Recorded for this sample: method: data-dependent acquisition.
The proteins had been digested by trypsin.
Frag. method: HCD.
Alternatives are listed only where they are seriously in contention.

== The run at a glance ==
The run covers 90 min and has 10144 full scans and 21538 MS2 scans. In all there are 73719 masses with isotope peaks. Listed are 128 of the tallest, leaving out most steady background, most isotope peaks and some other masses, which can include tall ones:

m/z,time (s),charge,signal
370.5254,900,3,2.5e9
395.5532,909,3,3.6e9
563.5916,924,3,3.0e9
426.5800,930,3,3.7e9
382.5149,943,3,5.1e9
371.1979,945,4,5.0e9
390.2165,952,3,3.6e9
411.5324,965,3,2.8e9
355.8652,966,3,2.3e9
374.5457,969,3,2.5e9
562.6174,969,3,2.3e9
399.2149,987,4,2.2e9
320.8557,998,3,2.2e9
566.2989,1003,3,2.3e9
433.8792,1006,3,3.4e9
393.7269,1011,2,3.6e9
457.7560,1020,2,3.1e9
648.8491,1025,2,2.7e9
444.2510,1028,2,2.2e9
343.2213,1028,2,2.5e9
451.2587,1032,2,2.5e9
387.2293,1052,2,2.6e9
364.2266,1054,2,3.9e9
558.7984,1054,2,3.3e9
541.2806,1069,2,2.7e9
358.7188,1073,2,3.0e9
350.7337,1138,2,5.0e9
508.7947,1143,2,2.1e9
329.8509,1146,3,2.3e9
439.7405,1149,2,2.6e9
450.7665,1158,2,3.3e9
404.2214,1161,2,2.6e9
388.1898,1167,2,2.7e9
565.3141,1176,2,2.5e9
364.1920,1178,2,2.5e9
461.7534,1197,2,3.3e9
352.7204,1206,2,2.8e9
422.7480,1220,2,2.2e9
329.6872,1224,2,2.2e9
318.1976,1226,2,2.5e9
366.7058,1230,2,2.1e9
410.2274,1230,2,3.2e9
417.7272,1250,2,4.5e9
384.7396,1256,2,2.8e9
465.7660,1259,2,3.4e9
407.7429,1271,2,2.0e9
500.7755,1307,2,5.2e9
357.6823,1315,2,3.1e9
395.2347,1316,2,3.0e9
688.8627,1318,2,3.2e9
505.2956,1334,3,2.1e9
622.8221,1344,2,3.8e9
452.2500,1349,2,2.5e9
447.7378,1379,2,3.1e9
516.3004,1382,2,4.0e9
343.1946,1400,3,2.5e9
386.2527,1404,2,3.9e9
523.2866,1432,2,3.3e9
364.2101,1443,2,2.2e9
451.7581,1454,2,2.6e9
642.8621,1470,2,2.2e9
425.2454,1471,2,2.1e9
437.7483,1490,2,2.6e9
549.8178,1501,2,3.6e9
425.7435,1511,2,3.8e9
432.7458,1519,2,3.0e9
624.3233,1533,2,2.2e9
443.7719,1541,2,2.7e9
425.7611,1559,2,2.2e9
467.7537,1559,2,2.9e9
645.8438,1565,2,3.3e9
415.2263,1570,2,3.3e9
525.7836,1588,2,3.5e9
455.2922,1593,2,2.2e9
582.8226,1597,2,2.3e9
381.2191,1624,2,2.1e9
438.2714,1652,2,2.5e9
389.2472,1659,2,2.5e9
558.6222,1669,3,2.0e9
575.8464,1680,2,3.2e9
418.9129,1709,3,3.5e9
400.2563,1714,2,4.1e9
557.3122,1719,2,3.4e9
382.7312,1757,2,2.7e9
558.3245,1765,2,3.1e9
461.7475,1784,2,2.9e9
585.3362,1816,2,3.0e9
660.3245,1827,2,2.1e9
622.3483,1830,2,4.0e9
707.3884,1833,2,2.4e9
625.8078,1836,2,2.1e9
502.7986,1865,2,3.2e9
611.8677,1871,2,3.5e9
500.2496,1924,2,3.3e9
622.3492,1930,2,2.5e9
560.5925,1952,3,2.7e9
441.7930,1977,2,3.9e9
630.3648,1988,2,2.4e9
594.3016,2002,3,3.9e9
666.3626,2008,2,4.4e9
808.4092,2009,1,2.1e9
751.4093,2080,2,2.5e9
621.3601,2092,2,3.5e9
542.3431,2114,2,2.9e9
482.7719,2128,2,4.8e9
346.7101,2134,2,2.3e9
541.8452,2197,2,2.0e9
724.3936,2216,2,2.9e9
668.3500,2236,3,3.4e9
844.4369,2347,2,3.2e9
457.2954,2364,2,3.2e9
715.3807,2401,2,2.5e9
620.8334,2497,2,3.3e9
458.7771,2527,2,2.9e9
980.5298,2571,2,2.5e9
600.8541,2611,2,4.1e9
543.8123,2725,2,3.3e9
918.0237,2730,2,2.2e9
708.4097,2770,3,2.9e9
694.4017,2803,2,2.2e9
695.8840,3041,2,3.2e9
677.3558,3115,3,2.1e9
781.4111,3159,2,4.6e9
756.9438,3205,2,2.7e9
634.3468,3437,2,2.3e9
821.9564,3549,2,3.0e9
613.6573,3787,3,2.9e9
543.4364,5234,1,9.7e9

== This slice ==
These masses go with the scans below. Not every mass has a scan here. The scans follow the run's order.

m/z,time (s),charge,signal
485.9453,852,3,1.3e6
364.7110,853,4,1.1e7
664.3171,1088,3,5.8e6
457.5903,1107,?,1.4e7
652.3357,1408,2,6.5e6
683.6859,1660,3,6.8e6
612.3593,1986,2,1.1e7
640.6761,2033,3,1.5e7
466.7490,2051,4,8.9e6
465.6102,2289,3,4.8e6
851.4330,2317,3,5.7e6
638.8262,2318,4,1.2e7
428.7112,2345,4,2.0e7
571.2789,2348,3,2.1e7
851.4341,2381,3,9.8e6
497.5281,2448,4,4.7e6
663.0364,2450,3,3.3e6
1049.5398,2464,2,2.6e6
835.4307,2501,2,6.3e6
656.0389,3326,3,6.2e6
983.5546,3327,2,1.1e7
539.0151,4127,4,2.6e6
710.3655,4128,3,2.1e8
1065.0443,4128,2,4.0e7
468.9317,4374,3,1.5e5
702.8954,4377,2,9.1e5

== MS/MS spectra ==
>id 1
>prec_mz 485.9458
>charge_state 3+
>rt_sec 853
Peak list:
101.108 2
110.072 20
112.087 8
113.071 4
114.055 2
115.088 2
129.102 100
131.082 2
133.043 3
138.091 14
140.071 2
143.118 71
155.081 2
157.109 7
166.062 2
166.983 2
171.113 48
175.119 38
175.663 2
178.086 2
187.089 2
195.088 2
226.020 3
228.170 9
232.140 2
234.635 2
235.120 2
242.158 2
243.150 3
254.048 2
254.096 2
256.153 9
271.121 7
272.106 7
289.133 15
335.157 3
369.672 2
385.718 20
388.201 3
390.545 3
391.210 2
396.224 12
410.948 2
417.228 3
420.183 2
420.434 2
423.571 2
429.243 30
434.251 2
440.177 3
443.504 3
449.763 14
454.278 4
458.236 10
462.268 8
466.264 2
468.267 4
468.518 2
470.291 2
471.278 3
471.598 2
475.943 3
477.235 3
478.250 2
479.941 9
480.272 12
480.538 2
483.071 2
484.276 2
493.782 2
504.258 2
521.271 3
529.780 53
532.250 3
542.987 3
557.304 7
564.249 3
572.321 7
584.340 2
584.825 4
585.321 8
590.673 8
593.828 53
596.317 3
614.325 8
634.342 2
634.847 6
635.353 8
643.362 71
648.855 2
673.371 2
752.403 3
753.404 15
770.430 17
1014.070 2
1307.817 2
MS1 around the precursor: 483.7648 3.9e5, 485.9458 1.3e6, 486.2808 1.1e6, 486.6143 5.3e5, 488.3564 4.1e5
Sequence: AVVKC(cam)KPTSPGRR, 99%
Ion assignments: 175.119 -> y1; 243.150 -> y4^2+; 572.321 -> y5; 673.371 -> y6; 770.430 -> y7; 385.718 -> y7^2+; 449.763 -> y8^2+; 529.780 -> y9^2+; 593.828 -> y10^2+; 643.362 -> y11^2+; 429.243 -> y11^3+; 462.268 -> y12^3+; 171.113 -> b2; 157.109 -> y1-H2O; 468.267 -> y4-NH3; 234.635 -> y4-NH3^2+; 753.404 -> y7-NH3; 521.271 -> y9-NH3^2+; 584.825 -> y10-H2O^2+; 634.847 -> y11-NH3^2+; 143.118 -> a2; 479.941 -> parent-H2O^3+; 480.272 -> parent-NH3^3+; 155.081 -> internal PG; 228.170 -> internal VK; 289.133 -> internal KC(cam); 388.201 -> internal VKC(cam); 417.228 -> internal KC(cam)K; 596.317 -> internal PTSPGR; 101.108 -> K immonium; 112.087 -> R-NH3 immonium; 133.043 -> C(cam) immonium; 635.353 -> y11-NH3^2+ 13C

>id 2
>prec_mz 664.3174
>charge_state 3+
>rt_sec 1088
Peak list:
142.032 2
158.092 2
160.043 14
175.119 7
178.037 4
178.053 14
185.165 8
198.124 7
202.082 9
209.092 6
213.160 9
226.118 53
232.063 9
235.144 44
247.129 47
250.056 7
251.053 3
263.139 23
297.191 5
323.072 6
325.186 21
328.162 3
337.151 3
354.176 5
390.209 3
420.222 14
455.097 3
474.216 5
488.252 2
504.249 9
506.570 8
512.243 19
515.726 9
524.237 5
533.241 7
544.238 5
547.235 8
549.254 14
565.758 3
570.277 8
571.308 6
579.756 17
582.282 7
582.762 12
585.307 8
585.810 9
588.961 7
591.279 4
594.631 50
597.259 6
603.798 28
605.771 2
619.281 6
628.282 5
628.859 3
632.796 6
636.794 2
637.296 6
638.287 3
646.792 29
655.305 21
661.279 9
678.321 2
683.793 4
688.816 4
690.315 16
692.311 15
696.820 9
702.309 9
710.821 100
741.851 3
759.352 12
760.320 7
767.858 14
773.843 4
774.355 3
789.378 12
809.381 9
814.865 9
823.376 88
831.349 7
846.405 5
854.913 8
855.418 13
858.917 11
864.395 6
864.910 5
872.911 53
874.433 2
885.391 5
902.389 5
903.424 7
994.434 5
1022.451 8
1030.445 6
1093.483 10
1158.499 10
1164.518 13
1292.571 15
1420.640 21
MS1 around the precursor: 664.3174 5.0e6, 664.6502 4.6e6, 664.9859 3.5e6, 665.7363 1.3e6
Sequence: VYAGNEHNHAAQQPQVLD, 99%
Ion assignments: 247.129 -> y2; 571.308 -> y5; 864.910 -> y16^2+; 263.139 -> b2; 885.391 -> b8; 1022.451 -> b9; 1093.483 -> b10; 1164.518 -> b11; 582.762 -> b11^2+; 1292.571 -> b12; 646.792 -> b12^2+; 1420.640 -> b13; 710.821 -> b13^2+; 759.352 -> b14^2+; 823.376 -> b15^2+; 872.911 -> b16^2+; 702.309 -> b13-NH3^2+; 814.865 -> b15-NH3^2+; 864.395 -> b16-NH3^2+; 235.144 -> a2; 185.165 -> internal VL-CO; 198.124 -> internal QP-CO; 213.160 -> internal VL; 226.118 -> internal QP; 325.186 -> internal PQV; 328.162 -> internal AQQ; 354.176 -> internal QQP

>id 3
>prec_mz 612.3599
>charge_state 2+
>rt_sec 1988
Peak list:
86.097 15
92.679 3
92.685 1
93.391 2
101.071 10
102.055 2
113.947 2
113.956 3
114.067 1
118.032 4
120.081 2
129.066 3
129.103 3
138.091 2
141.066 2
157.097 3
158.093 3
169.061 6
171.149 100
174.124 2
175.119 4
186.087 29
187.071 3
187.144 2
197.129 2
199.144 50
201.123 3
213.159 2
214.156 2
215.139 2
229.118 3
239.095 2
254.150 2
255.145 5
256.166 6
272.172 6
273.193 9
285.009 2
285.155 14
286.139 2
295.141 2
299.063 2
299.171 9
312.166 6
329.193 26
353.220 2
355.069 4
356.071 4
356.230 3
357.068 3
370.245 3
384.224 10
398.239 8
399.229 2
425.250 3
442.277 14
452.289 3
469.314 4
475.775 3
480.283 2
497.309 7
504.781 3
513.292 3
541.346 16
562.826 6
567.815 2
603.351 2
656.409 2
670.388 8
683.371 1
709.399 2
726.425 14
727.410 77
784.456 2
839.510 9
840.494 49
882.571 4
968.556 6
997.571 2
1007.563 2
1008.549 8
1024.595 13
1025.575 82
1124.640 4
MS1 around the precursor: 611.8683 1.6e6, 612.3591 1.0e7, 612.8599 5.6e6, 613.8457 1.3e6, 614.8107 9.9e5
Sequence: VVGQLGQ(deam)VLGPR, 99%
Ion assignments: 175.119 -> y1; 272.172 -> y2; 329.193 -> y3; 442.277 -> y4; 541.346 -> y5; 670.388 -> y6; 727.410 -> y7; 840.494 -> y8; 968.556 -> y9; 1025.575 -> y10; 513.292 -> y10^2+; 1124.640 -> y11; 562.826 -> y11^2+; 199.144 -> b2; 256.166 -> b3; 384.224 -> b4; 497.309 -> b5; 683.371 -> b7; 158.093 -> y1-NH3; 255.145 -> y2-NH3; 312.166 -> y3-NH3; 425.250 -> y4-NH3; 1008.549 -> y10-NH3; 504.781 -> y10-NH3^2+; 480.283 -> b5-NH3; 171.149 -> a2; 356.230 -> a4; 469.314 -> a5; 603.351 -> parent-H2O^2+; 129.103 -> internal VG-CO; 157.097 -> internal VG; 186.087 -> internal GQ; 187.071 -> internal GQ(deam); 201.123 -> internal Q(deam)V-CO; 213.159 -> internal VL; 229.118 -> internal Q(deam)V; 285.155 -> internal VGQ; 286.139 -> internal GQ(deam)V; 299.171 -> internal GQL; 398.239 -> internal VGQL; 86.097 -> L/I immonium; 101.071 -> Q immonium

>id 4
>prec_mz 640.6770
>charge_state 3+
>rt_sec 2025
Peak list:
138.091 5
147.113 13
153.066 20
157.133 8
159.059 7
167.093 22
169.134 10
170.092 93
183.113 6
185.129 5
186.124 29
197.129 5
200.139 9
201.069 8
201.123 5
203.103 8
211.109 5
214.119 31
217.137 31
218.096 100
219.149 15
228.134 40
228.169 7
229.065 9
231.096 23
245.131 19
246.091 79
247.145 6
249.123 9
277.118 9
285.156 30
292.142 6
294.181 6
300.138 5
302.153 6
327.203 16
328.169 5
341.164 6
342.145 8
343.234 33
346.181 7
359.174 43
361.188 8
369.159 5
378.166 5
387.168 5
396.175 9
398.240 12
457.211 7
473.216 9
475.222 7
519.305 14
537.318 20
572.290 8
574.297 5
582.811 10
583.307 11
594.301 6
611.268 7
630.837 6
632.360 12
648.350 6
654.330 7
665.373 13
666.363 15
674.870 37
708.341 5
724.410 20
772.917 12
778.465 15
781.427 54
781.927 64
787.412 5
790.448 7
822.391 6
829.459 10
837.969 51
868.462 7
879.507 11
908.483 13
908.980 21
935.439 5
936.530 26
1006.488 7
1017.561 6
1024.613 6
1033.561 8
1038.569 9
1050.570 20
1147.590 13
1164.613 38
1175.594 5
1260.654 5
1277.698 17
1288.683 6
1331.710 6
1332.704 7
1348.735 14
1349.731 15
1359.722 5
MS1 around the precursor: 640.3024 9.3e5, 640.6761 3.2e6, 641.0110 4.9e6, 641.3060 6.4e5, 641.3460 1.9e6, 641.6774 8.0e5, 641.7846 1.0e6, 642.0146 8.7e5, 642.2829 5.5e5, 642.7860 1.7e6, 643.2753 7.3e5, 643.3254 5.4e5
Sequence: NMINVALNNGTLQH(cam)PVK, 90%
Ion assignments: 147.113 -> y1; 343.234 -> y3; 537.318 -> y4; 665.373 -> y5; 778.465 -> y6; 879.507 -> y7; 936.530 -> y8; 1050.570 -> y9; 1164.613 -> y10; 582.811 -> y10^2+; 1277.698 -> y11; 1348.735 -> y12; 674.870 -> y12^2+; 724.410 -> y13^2+; 781.427 -> y14^2+; 837.969 -> y15^2+; 246.091 -> b2; 359.174 -> b3; 473.216 -> b4; 572.290 -> b5; 519.305 -> y4-H2O; 648.350 -> y5-NH3; 1147.590 -> y10-NH3; 574.297 -> y10-NH3^2+; 630.837 -> y11-NH3^2+; 1331.710 -> y12-NH3; 666.363 -> y12-NH3^2+; 772.917 -> y14-NH3^2+; 829.459 -> y15-NH3^2+; 229.065 -> b2-NH3; 341.164 -> b3-H2O; 342.145 -> b3-NH3; 218.096 -> a2; 157.133 -> internal AL-CO; 169.134 -> internal PV-CO; 185.129 -> internal AL; 186.124 -> internal NV-CO; 197.129 -> internal PV; 200.139 -> internal IN-CO; 214.119 -> internal NV; 217.137 -> internal MI-CO; 228.134 -> internal IN; 245.131 -> internal MI; 285.156 -> internal NVA; 292.142 -> internal H(cam)P; 327.203 -> internal INV; 398.240 -> internal INVA; 583.307 -> y10^2+ 13C; 781.927 -> y14^2+ 13C; 1332.704 -> y12-NH3 13C; 1349.731 -> y12 13C

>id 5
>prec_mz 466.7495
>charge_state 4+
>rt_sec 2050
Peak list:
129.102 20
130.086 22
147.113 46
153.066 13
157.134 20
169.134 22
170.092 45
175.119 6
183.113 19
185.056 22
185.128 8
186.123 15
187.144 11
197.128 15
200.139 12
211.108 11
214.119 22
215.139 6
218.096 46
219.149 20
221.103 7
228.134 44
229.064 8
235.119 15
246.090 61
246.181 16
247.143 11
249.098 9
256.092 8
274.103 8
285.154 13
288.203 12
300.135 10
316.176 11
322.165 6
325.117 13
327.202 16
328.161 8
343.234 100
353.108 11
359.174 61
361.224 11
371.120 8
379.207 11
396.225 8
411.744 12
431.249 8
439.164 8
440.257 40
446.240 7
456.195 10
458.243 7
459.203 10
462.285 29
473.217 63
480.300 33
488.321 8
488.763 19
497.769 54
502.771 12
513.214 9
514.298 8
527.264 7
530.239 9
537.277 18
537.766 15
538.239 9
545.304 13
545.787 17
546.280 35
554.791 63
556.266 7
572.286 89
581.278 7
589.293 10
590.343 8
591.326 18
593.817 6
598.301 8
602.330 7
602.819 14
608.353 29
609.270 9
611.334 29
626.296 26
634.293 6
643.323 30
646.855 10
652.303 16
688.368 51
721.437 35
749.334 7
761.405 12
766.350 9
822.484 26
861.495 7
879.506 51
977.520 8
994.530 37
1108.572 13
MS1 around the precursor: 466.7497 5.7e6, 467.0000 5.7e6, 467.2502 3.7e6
Relative to scan 4, this peptide measures about 56.04 Da lighter. Recurring here: scan 4's b2, b3, b4, b5, y1 and y3. Moved by the same mass, divided by the ion's charge: that scan's y9 to 994.530, y10 to 1108.572, y10^2+ to 554.791, y12^2+ to 646.855.
Sequence: NMINVALNN(deam)GTLQHPVK, 99%
Ion assignments: 147.113 -> y1; 246.181 -> y2; 343.234 -> y3; 608.353 -> y5; 721.437 -> y6; 361.224 -> y6^2+; 822.484 -> y7; 411.744 -> y7^2+; 879.506 -> y8; 440.257 -> y8^2+; 994.530 -> y9; 497.769 -> y9^2+; 1108.572 -> y10; 554.791 -> y10^2+; 611.334 -> y11^2+; 646.855 -> y12^2+; 246.090 -> b2; 359.174 -> b3; 473.217 -> b4; 572.286 -> b5; 643.323 -> b6; 129.102 -> y1-H2O; 130.086 -> y1-NH3; 462.285 -> y4-H2O; 591.326 -> y5-NH3; 861.495 -> y8-H2O; 431.249 -> y8-H2O^2+; 488.763 -> y9-H2O^2+; 545.787 -> y10-H2O^2+; 546.280 -> y10-NH3^2+; 602.330 -> y11-H2O^2+; 602.819 -> y11-NH3^2+; 229.064 -> b2-NH3; 456.195 -> b4-NH3; 626.296 -> b6-NH3; 218.096 -> a2; 157.134 -> internal AL-CO; 169.134 -> internal PV-CO; 185.128 -> internal AL; 186.123 -> internal NV-CO; 187.144 -> internal TL-CO; 197.128 -> internal PV; 200.139 -> internal IN-CO; 214.119 -> internal NV; 215.139 -> internal TL; 228.134 -> internal IN; 235.119 -> internal HP; 256.092 -> internal N(deam)GT-H2O; 274.103 -> internal N(deam)GT; 285.154 -> internal NVA; 327.202 -> internal INV; 379.207 -> internal LQH; 458.243 -> internal MINV

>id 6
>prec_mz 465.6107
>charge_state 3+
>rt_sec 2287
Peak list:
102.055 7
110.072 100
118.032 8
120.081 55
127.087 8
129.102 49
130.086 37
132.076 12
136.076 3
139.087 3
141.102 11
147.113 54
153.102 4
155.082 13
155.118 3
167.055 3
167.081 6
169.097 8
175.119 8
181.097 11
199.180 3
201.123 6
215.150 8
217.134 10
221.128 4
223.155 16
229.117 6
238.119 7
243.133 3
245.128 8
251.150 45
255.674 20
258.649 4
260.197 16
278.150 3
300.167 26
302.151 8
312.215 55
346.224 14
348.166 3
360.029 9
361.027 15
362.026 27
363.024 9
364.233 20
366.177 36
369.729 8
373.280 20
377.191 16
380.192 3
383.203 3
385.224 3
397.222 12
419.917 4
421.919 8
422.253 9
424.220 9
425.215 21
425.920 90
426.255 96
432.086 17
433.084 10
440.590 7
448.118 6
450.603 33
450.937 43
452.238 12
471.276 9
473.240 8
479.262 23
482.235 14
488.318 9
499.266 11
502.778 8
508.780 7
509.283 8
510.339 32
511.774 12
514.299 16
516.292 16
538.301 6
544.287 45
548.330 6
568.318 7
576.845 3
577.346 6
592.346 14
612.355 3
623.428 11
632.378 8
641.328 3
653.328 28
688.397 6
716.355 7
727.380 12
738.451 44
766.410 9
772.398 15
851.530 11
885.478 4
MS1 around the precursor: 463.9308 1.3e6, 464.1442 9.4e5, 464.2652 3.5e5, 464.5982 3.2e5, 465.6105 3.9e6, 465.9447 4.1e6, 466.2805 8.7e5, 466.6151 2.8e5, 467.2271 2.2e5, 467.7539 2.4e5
Sequence: not identified

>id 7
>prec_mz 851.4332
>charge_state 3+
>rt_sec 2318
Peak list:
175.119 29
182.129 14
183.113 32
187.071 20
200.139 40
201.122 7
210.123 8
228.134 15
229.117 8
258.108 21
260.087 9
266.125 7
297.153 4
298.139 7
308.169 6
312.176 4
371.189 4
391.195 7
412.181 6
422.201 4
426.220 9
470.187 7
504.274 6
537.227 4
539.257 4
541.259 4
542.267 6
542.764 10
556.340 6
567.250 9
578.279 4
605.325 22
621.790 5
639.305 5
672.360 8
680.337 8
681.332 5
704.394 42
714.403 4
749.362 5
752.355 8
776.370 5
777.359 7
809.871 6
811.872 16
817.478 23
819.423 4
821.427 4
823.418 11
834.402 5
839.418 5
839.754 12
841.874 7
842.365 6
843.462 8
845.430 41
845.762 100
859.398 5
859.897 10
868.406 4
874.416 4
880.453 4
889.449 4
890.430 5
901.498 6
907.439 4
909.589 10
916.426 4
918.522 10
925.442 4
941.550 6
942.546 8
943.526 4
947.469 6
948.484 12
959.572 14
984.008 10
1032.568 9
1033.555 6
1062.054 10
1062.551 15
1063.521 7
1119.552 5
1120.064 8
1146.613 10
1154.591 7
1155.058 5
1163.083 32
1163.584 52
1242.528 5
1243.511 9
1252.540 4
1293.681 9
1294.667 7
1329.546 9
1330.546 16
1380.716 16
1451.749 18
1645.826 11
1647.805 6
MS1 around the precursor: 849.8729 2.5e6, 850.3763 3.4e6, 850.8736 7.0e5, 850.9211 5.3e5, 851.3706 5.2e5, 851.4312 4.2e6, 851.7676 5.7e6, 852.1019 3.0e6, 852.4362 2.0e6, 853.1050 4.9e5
Sequence: QVSDGVAHIH(cam)ASFNNTIVTITDR, 90%
Ion assignments: 175.119 -> y1; 391.195 -> y3; 504.274 -> y4; 605.325 -> y5; 704.394 -> y6; 817.478 -> y7; 918.522 -> y8; 1032.568 -> y9; 1146.613 -> y10; 1293.681 -> y11; 1380.716 -> y12; 1451.749 -> y13; 1645.826 -> y14; 823.418 -> y14^2+; 948.484 -> y16^2+; 984.008 -> y17^2+; 1062.054 -> y19^2+; 1163.083 -> y21^2+; 228.134 -> b2; 868.406 -> b16^2+; 901.498 -> y8-NH3; 210.123 -> b2-H2O; 297.153 -> b3-H2O; 298.139 -> b3-NH3; 412.181 -> b4-H2O; 470.187 -> b5-NH3; 639.305 -> b7-H2O; 776.370 -> b8-H2O; 777.359 -> b8-NH3; 889.449 -> b9-H2O; 890.430 -> b9-NH3; 542.267 -> b10-H2O^2+; 542.764 -> b10-NH3^2+; 578.279 -> b11-NH3^2+; 621.790 -> b12-NH3^2+; 752.355 -> b14-NH3^2+; 859.398 -> b16-H2O^2+; 859.897 -> b16-NH3^2+; 200.139 -> a2; 845.430 -> parent-H2O^3+; 845.762 -> parent-NH3^3+; 183.113 -> internal VT-H2O; 201.122 -> internal VT; 260.087 -> internal SDG; 266.125 -> internal H(cam)A; 308.169 -> internal IH(cam); 1062.551 -> y19^2+ 13C; 1163.584 -> y21^2+ 13C

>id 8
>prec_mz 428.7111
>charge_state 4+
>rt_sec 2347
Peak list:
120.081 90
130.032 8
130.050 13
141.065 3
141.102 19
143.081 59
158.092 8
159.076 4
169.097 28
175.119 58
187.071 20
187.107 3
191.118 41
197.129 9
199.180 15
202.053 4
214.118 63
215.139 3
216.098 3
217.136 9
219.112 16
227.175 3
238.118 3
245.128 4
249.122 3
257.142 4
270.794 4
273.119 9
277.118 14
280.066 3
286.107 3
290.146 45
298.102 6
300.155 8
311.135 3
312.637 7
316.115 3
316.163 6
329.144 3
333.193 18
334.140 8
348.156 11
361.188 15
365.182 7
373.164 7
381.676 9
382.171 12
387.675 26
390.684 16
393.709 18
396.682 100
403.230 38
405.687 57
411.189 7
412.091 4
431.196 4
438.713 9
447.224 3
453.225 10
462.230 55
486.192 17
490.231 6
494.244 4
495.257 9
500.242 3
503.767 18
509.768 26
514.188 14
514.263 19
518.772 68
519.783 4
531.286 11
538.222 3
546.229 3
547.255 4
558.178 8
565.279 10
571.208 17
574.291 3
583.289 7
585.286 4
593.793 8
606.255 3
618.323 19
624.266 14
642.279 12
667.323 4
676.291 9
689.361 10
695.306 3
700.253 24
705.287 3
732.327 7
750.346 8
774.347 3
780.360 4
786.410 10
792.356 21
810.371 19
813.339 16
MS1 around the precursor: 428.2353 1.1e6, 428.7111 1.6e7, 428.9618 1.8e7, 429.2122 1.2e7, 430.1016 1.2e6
Sequence: AAAFEGELIPASQIDR with an aluminium ion in place of three protons (+23.958 Da) (unlocalised), 90%
Ion assignments: 175.119 -> y1; 290.146 -> y2; 403.230 -> y3; 531.286 -> y4; 618.323 -> y5; 689.361 -> y6; 786.410 -> y7; 393.709 -> y7^2+; 583.289 -> y10^2+; 143.081 -> b2; 214.118 -> b3; 361.188 -> b4; 490.231 -> b5; 547.255 -> b6; 700.253 -> b7; 813.339 -> b8; 158.092 -> y1-NH3; 273.119 -> y2-NH3; 514.263 -> y4-NH3; 257.142 -> y4-H2O^2+; 574.291 -> y10-H2O^2+; 667.323 -> y12-H2O^2+; 333.193 -> a4; 334.140 -> internal FEG; 348.156 -> internal AFE; 120.081 -> F immonium

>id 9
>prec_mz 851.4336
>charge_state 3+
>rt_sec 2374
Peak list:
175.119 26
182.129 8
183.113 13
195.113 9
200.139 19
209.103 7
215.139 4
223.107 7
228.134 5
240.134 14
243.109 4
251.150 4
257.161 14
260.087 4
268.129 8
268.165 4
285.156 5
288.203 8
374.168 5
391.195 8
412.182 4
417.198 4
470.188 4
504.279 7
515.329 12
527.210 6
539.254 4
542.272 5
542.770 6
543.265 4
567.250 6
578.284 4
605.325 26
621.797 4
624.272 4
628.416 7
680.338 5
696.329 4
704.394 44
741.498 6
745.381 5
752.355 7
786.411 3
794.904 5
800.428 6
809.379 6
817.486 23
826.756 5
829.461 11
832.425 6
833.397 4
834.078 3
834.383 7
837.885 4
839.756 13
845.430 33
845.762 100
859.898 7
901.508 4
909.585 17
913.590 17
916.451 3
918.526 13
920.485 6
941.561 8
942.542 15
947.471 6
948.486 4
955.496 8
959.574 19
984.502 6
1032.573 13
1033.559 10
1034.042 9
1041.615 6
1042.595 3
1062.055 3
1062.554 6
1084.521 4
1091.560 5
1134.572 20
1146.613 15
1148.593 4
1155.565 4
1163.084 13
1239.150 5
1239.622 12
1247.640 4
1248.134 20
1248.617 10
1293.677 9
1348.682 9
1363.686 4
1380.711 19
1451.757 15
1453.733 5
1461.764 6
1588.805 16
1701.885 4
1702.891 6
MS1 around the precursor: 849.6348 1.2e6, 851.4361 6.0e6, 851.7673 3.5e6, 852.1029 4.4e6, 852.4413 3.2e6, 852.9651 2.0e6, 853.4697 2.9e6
Sequence: (cam)-QVSDGVAHIHASFNNTIVTITDR, 45%; QVSD(cam)GVAHIHASFNNTIVTITDR, 15%; QVSDGVAH(cam)IHASFNNTIVTITDR, 10%
Ion assignments (first sequence): 175.119 -> y1; 391.195 -> y3; 504.279 -> y4; 605.325 -> y5; 704.394 -> y6; 817.486 -> y7; 918.526 -> y8; 1032.573 -> y9; 1146.613 -> y10; 1293.677 -> y11; 1380.711 -> y12; 1451.757 -> y13; 1588.805 -> y14; 794.904 -> y14^2+; 1701.885 -> y15; 955.496 -> y17^2+; 1134.572 -> y21^2+; 285.156 -> b2; 374.168 -> y3-NH3; 901.508 -> y8-NH3; 1363.686 -> y12-NH3; 268.129 -> b2-NH3; 470.188 -> b4-NH3; 527.210 -> b5-NH3; 696.329 -> b7-H2O; 833.397 -> b8-H2O; 834.383 -> b8-NH3; 417.198 -> b8-H2O^2+; 947.471 -> b9-NH3; 1084.521 -> b10-NH3; 542.272 -> b10-H2O^2+; 542.770 -> b10-NH3^2+; 1155.565 -> b11-NH3; 578.284 -> b11-NH3^2+; 621.797 -> b12-NH3^2+; 752.355 -> b14-NH3^2+; 809.379 -> b15-NH3^2+; 859.898 -> b16-NH3^2+; 916.451 -> b17-NH3^2+; 257.161 -> a2; 845.430 -> parent-H2O^3+; 845.762 -> parent-NH3^3+; 209.103 -> internal AH; 215.139 -> internal TI; 228.134 -> internal GVA; 251.150 -> internal HI; 260.087 -> internal SDG; 1702.891 -> y15 13C

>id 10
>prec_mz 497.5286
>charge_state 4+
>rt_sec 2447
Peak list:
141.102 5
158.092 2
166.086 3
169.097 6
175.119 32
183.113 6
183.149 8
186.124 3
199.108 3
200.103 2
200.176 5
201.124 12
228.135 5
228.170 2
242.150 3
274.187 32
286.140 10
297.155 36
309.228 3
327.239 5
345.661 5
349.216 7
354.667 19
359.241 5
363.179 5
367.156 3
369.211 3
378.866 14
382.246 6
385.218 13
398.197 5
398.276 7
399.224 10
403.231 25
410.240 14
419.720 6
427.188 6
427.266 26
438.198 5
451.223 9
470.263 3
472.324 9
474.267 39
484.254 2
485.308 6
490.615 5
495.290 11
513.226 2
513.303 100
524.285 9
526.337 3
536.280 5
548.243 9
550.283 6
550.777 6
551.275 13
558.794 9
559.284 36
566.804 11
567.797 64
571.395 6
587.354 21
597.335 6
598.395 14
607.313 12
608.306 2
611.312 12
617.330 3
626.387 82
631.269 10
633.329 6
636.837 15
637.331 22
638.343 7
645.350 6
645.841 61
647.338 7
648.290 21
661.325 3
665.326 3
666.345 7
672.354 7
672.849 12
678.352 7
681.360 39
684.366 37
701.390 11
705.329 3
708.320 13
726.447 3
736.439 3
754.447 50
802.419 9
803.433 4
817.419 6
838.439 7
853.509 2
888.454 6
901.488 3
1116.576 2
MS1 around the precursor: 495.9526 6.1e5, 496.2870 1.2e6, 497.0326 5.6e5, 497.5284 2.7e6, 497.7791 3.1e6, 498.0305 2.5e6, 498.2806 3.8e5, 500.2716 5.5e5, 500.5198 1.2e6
Sequence: KVVADIAGVPAQINIAEVR + an aluminium ion in place of three protons (+23.958 Da) (site open), 90%
Ion assignments: 175.119 -> y1; 274.187 -> y2; 427.188 -> y3; 611.312 -> y5; 363.179 -> y6^2+; 838.439 -> y7; 419.720 -> y7^2+; 567.797 -> y10^2+; 617.330 -> y11^2+; 645.841 -> y12^2+; 681.360 -> y13^2+; 228.170 -> b2; 327.239 -> b3; 398.276 -> b4; 513.303 -> b5; 626.387 -> b6; 349.216 -> b7^2+; 754.447 -> b8; 853.509 -> b9; 158.092 -> y1-NH3; 297.155 -> y5-H2O^2+; 708.320 -> y6-NH3; 354.667 -> y6-NH3^2+; 1116.576 -> y10-H2O; 558.794 -> y10-H2O^2+; 559.284 -> y10-NH3^2+; 636.837 -> y12-H2O^2+; 637.331 -> y12-NH3^2+; 672.354 -> y13-H2O^2+; 672.849 -> y13-NH3^2+; 309.228 -> b3-H2O; 495.290 -> b5-H2O; 736.439 -> b8-H2O; 369.211 -> b8-NH3^2+; 200.176 -> a2; 485.308 -> a5; 598.395 -> a6; 726.447 -> a8; 141.102 -> internal PA-CO; 169.097 -> internal PA; 200.103 -> internal AQ; 228.135 -> internal IN; 242.150 -> internal QI; 286.140 -> internal VAD; 399.224 -> internal VADI; 410.240 -> internal PAQI; 524.285 -> internal PAQIN

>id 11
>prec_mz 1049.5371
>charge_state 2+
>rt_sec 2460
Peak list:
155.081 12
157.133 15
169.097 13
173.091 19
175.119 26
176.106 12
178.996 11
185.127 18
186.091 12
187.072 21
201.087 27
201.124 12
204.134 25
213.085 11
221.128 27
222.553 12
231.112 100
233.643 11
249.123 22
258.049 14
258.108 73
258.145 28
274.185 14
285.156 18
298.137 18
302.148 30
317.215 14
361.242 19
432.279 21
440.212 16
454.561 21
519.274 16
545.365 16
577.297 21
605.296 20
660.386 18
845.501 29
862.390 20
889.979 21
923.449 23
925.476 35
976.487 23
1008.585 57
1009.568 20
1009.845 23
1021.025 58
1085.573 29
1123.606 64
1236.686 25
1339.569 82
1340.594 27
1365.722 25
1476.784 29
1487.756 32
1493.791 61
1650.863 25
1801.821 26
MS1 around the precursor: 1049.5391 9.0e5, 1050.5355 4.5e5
Sequence: FTAEGVQEIDYK(cam)DIATLK, 70%
Ion assignments: 361.242 -> y3; 432.279 -> y4; 545.365 -> y5; 660.386 -> y6; 845.501 -> y7; 1008.585 -> y8; 1123.606 -> y9; 1236.686 -> y10; 1365.722 -> y11; 1493.791 -> y12; 889.979 -> y15^2+; 925.476 -> y16^2+; 249.123 -> b2; 605.296 -> b6; 862.390 -> b8; 976.487 -> b17^2+; 1476.784 -> y12-NH3; 231.112 -> b2-H2O; 302.148 -> b3-H2O; 221.128 -> a2; 577.297 -> a6; 155.081 -> internal TA-H2O; 157.133 -> internal IA-CO; 173.091 -> internal TA; 185.127 -> internal IA; 187.072 -> internal EG; 201.087 -> internal AE; 258.108 -> internal QE; 285.156 -> internal GVQ

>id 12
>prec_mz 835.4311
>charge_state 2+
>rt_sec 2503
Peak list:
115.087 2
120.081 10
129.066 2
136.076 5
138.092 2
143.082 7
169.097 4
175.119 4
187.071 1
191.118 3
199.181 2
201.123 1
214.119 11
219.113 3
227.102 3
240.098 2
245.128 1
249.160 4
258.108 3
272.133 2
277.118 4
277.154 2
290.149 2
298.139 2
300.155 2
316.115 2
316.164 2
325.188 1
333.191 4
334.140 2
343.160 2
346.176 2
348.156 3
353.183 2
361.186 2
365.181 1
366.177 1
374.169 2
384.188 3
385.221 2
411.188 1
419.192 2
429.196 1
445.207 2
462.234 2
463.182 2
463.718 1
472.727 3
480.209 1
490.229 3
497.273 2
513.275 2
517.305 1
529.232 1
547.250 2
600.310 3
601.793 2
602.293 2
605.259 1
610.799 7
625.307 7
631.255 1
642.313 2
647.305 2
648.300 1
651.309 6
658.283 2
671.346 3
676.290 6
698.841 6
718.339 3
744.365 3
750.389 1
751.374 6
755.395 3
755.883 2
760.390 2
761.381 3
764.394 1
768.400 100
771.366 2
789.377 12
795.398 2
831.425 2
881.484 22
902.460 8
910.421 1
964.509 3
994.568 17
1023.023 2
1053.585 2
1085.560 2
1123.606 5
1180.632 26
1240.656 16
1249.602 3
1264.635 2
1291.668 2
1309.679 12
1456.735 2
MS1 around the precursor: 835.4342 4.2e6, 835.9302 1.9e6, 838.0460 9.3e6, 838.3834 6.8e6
Relative to scan 8, this peptide measures about 41.97 Da lighter. Shared peaks include scan 8's b2, b3, b4, b5, b6 and y1.
Sequence: AAAFEGELIPASQID(-h2o)R, 85%
Ion assignments: 175.119 -> y1; 272.133 -> y2; 385.221 -> y3; 513.275 -> y4; 600.310 -> y5; 671.346 -> y6; 768.400 -> y7; 881.484 -> y8; 994.568 -> y9; 1123.606 -> y10; 1180.632 -> y11; 1309.679 -> y12; 1456.735 -> y13; 764.394 -> y14^2+; 143.082 -> b2; 214.119 -> b3; 361.186 -> b4; 490.229 -> b5; 547.250 -> b6; 676.290 -> b7; 789.377 -> b8; 902.460 -> b9; 750.389 -> y7-H2O; 751.374 -> y7-NH3; 1291.668 -> y12-H2O; 755.395 -> y14-H2O^2+; 755.883 -> y14-NH3^2+; 658.283 -> b7-H2O; 771.366 -> b8-H2O; 115.087 -> a2; 333.191 -> a4; 462.234 -> a5; 648.300 -> a7; 761.381 -> a8; 169.097 -> internal PA; 187.071 -> internal EG; 191.118 -> internal AF-CO; 219.113 -> internal AF; 277.118 -> internal FE; 290.149 -> internal AAF; 300.155 -> internal GEL; 316.115 -> internal EGE; 334.140 -> internal FEG; 348.156 -> internal AFE; 384.188 -> internal PASQ; 419.192 -> internal AAFE; 429.196 -> internal EGEL; 463.182 -> internal FEGE; 497.273 -> internal PASQI; 120.081 -> F immonium

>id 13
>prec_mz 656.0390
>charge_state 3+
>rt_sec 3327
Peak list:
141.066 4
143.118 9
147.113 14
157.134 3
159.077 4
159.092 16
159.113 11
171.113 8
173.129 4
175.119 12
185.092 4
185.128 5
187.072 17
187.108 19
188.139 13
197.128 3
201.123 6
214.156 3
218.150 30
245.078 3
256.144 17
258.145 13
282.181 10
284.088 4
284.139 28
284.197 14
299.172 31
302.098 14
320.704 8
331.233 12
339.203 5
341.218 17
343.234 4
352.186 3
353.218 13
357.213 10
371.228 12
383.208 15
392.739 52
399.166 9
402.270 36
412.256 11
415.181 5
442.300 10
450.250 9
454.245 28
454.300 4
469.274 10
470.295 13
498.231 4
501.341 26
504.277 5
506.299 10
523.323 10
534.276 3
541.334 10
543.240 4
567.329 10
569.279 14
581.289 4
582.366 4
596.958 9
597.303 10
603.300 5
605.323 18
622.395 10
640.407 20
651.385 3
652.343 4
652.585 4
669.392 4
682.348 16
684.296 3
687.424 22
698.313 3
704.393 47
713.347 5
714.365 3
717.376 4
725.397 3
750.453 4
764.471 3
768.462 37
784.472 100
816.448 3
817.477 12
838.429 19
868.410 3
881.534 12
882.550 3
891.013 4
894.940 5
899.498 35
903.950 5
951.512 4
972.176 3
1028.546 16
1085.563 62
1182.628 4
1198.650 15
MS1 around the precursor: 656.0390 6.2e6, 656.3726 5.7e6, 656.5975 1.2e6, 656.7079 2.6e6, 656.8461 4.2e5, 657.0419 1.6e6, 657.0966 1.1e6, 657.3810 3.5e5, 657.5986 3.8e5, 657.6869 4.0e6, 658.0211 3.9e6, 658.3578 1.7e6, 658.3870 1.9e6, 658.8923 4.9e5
Sequence: VSLGLK(ac)QLGEDPWVAIAK, 90%
Ion assignments: 147.113 -> y1; 218.150 -> y2; 331.233 -> y3; 402.270 -> y4; 501.341 -> y5; 687.424 -> y6; 784.472 -> y7; 392.739 -> y7^2+; 899.498 -> y8; 450.250 -> y8^2+; 1028.546 -> y9; 1085.563 -> y10; 1198.650 -> y11; 187.108 -> b2; 357.213 -> b4; 470.295 -> b5; 640.407 -> b6; 320.704 -> b6^2+; 768.462 -> b7; 881.534 -> b8; 1182.628 -> b11; 201.123 -> y2-NH3; 534.276 -> y10-H2O^2+; 282.181 -> b3-H2O; 339.203 -> b4-H2O; 622.395 -> b6-H2O; 750.453 -> b7-H2O; 159.113 -> a2; 442.300 -> a5; 157.134 -> internal AI-CO; 159.077 -> internal GE-CO; 171.113 -> internal LG; 185.128 -> internal AI; 187.072 -> internal GE; 245.078 -> internal ED; 256.144 -> internal PW-CO; 258.145 -> internal SLG; 284.088 -> internal GED-H2O; 284.139 -> internal PW; 284.197 -> internal LK(ac); 299.172 -> internal K(ac)Q; 302.098 -> internal GED; 341.218 -> internal GLK(ac); 371.228 -> internal SLGL; 383.208 -> internal PWV; 399.166 -> internal DPW; 412.256 -> internal LK(ac)Q; 415.181 -> internal LGED; 454.245 -> internal PWVA; 454.300 -> internal LGLK(ac); 469.274 -> internal GLK(ac)Q; 498.231 -> internal DPWV; 567.329 -> internal PWVAI; 143.118 -> K(ac) immonium; 159.092 -> W immonium

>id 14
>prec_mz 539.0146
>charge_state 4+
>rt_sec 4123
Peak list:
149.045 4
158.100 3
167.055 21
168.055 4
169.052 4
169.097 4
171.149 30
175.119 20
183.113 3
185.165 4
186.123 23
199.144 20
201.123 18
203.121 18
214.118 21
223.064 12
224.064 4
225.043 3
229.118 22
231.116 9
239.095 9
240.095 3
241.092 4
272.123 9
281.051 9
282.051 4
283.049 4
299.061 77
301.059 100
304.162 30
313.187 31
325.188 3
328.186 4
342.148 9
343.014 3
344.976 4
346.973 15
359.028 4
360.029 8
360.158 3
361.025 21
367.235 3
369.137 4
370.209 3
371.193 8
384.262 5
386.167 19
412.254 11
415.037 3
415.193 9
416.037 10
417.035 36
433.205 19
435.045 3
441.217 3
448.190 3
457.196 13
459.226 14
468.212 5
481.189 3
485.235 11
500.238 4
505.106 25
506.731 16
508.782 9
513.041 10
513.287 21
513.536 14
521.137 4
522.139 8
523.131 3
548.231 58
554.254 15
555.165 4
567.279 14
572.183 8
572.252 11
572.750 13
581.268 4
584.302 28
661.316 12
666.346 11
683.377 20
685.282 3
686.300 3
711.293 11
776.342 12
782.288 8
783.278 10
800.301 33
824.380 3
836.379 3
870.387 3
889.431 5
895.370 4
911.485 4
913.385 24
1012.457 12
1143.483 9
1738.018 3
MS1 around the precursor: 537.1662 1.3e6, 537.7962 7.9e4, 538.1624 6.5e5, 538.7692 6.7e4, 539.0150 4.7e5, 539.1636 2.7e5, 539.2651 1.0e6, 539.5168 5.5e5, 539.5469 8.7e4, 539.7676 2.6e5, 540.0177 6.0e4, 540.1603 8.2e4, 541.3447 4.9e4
Sequence: VVNVGDVVEVMVLDIDEER plus an aluminium ion in place of three protons (+23.958 Da), site not determined, 90%
Ion assignments: 175.119 -> y1; 304.162 -> y2; 433.205 -> y3; 548.231 -> y4; 661.316 -> y5; 800.301 -> y6; 913.385 -> y7; 457.196 -> y7^2+; 1012.457 -> y8; 506.731 -> y8^2+; 1143.483 -> y9; 572.252 -> y9^2+; 686.300 -> y11^2+; 199.144 -> b2; 313.187 -> b3; 412.254 -> b4; 584.302 -> b6; 683.377 -> b7; 911.485 -> b9; 415.193 -> y3-H2O; 782.288 -> y6-H2O; 783.278 -> y6-NH3; 895.370 -> y7-H2O; 448.190 -> y7-H2O^2+; 567.279 -> b6-NH3; 666.346 -> b7-NH3; 171.149 -> a2; 384.262 -> a4; 272.123 -> internal VGD; 328.186 -> internal VVE; 342.148 -> internal EVM-H2O; 360.158 -> internal EVM; 370.209 -> internal VNVG; 371.193 -> internal VGDV; 386.167 -> internal NVGD; 459.226 -> internal VEVM; 481.189 -> internal LD(al)ID; 572.750 -> y9^2+ 13C

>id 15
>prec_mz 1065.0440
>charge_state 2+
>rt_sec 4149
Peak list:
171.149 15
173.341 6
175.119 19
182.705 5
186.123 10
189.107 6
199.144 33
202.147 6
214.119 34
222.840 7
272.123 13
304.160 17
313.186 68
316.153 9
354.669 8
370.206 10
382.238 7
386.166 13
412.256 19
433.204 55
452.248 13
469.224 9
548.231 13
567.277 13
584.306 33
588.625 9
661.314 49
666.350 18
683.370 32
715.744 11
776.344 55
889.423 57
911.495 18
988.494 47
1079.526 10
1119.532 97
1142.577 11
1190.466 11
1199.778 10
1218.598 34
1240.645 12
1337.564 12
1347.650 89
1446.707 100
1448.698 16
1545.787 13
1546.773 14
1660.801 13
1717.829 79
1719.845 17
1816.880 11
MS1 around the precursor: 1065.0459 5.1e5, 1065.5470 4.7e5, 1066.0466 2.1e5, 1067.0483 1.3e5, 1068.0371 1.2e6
Relative to scan 14, this peptide measures about 23.96 Da lighter. Shared peaks include scan 14's b6, b7, b9, y1, y2, y3, y4 and y5. Shifted by that mass: scan 14's y6 to 776.344, y7 to 889.423, y8 to 988.494, y9 to 1119.532.
Sequence: VVNVGDVVEVMVLDIDEER, 99%
Ion assignments: 175.119 -> y1; 304.160 -> y2; 433.204 -> y3; 548.231 -> y4; 661.314 -> y5; 776.344 -> y6; 889.423 -> y7; 988.494 -> y8; 1119.532 -> y9; 1218.598 -> y10; 1347.650 -> y11; 1446.707 -> y12; 1545.787 -> y13; 1660.801 -> y14; 1717.829 -> y15; 1816.880 -> y16; 199.144 -> b2; 313.186 -> b3; 412.256 -> b4; 584.306 -> b6; 683.370 -> b7; 911.495 -> b9; 1240.645 -> b12; 452.248 -> b5-NH3; 567.277 -> b6-NH3; 666.350 -> b7-NH3; 171.149 -> a2; 186.123 -> internal VN-CO; 214.119 -> internal VN; 272.123 -> internal VGD; 370.206 -> internal VNVG; 386.166 -> internal NVGD

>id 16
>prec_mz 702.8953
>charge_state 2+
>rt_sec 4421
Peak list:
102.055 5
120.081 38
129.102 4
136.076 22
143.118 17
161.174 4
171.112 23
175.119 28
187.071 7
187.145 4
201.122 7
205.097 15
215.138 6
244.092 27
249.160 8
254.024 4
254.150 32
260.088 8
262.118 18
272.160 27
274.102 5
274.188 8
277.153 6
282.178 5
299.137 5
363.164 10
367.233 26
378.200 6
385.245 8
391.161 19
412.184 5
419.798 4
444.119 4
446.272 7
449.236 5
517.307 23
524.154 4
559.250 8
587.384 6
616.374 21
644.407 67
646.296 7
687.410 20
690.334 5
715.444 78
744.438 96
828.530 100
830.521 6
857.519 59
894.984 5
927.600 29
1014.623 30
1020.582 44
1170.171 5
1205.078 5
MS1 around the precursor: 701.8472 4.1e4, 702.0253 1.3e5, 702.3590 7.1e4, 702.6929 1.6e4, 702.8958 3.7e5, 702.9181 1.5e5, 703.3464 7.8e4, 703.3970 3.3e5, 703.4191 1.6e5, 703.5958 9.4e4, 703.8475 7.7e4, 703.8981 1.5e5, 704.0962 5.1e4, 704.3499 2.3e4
Sequence: FGGESVLAGSIIVR, 99%
Ion assignments: 175.119 -> y1; 274.188 -> y2; 587.384 -> y5; 644.407 -> y6; 715.444 -> y7; 828.530 -> y8; 927.600 -> y9; 1014.623 -> y10; 205.097 -> b2; 262.118 -> b3; 391.161 -> b4; 559.250 -> b6-H2O; 363.164 -> a4; 187.071 -> internal GE; 201.122 -> internal SI; 244.092 -> internal GGE; 274.102 -> internal GES; 102.055 -> E immonium; 120.081 -> F immonium
Another precursor seems to contribute: AVTLYLGAVAATVR, charge 2, m/z 702.92; its peaks: 171.112 -> b2; 272.160 -> b3; 385.245 -> b4; 446.272 -> y4; 517.307 -> y5; 616.374 -> y6; 687.410 -> y7; 744.438 -> y8; 857.519 -> y9; 1020.582 -> y10

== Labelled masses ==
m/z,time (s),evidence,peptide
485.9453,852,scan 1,AVVKC(cam)KPTSPGRR
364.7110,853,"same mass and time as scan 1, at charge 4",AVVKC(cam)KPTSPGRR
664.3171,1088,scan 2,VYAGNEHNHAAQQPQVLD
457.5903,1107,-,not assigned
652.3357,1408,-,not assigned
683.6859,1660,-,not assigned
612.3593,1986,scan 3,VVGQLGQ(deam)VLGPR
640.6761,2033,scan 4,NMINVALNNGTLQH(cam)PVK
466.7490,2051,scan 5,NMINVALNN(deam)GTLQHPVK
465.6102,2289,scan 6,not assigned
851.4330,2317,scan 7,QVSDGVAHIH(cam)ASFNNTIVTITDR
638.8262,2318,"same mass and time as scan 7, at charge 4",QVSDGVAHIH(cam)ASFNNTIVTITDR
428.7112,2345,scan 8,"AAAFEGELIPASQIDR plus an aluminium ion in place of three protons (+23.958 Da), site not determined"
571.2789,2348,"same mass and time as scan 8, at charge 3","AAAFEGELIPASQIDR, carrying an aluminium ion in place of three protons (+23.958 Da) at an undetermined site"
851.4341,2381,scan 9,(cam)-QVSDGVAHIHASFNNTIVTITDR (only a guess)
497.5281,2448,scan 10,"KVVADIAGVPAQINIAEVR plus an aluminium ion in place of three protons (+23.958 Da), site not determined"
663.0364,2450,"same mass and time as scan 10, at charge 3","KVVADIAGVPAQINIAEVR, carrying an aluminium ion in place of three protons (+23.958 Da) at an undetermined site"
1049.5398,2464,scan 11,FTAEGVQEIDYK(cam)DIATLK (uncertain)
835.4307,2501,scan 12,AAAFEGELIPASQID(-h2o)R
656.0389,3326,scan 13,VSLGLK(ac)QLGEDPWVAIAK
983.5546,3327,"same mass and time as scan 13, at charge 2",VSLGLK(ac)QLGEDPWVAIAK
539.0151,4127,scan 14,"VVNVGDVVEVMVLDIDEER, carrying an aluminium ion in place of three protons (+23.958 Da) at an undetermined site"
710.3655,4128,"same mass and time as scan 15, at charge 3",VVNVGDVVEVMVLDIDEER
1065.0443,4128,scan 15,VVNVGDVVEVMVLDIDEER
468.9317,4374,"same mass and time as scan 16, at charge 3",FGGESVLAGSIIVR
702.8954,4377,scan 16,FGGESVLAGSIIVR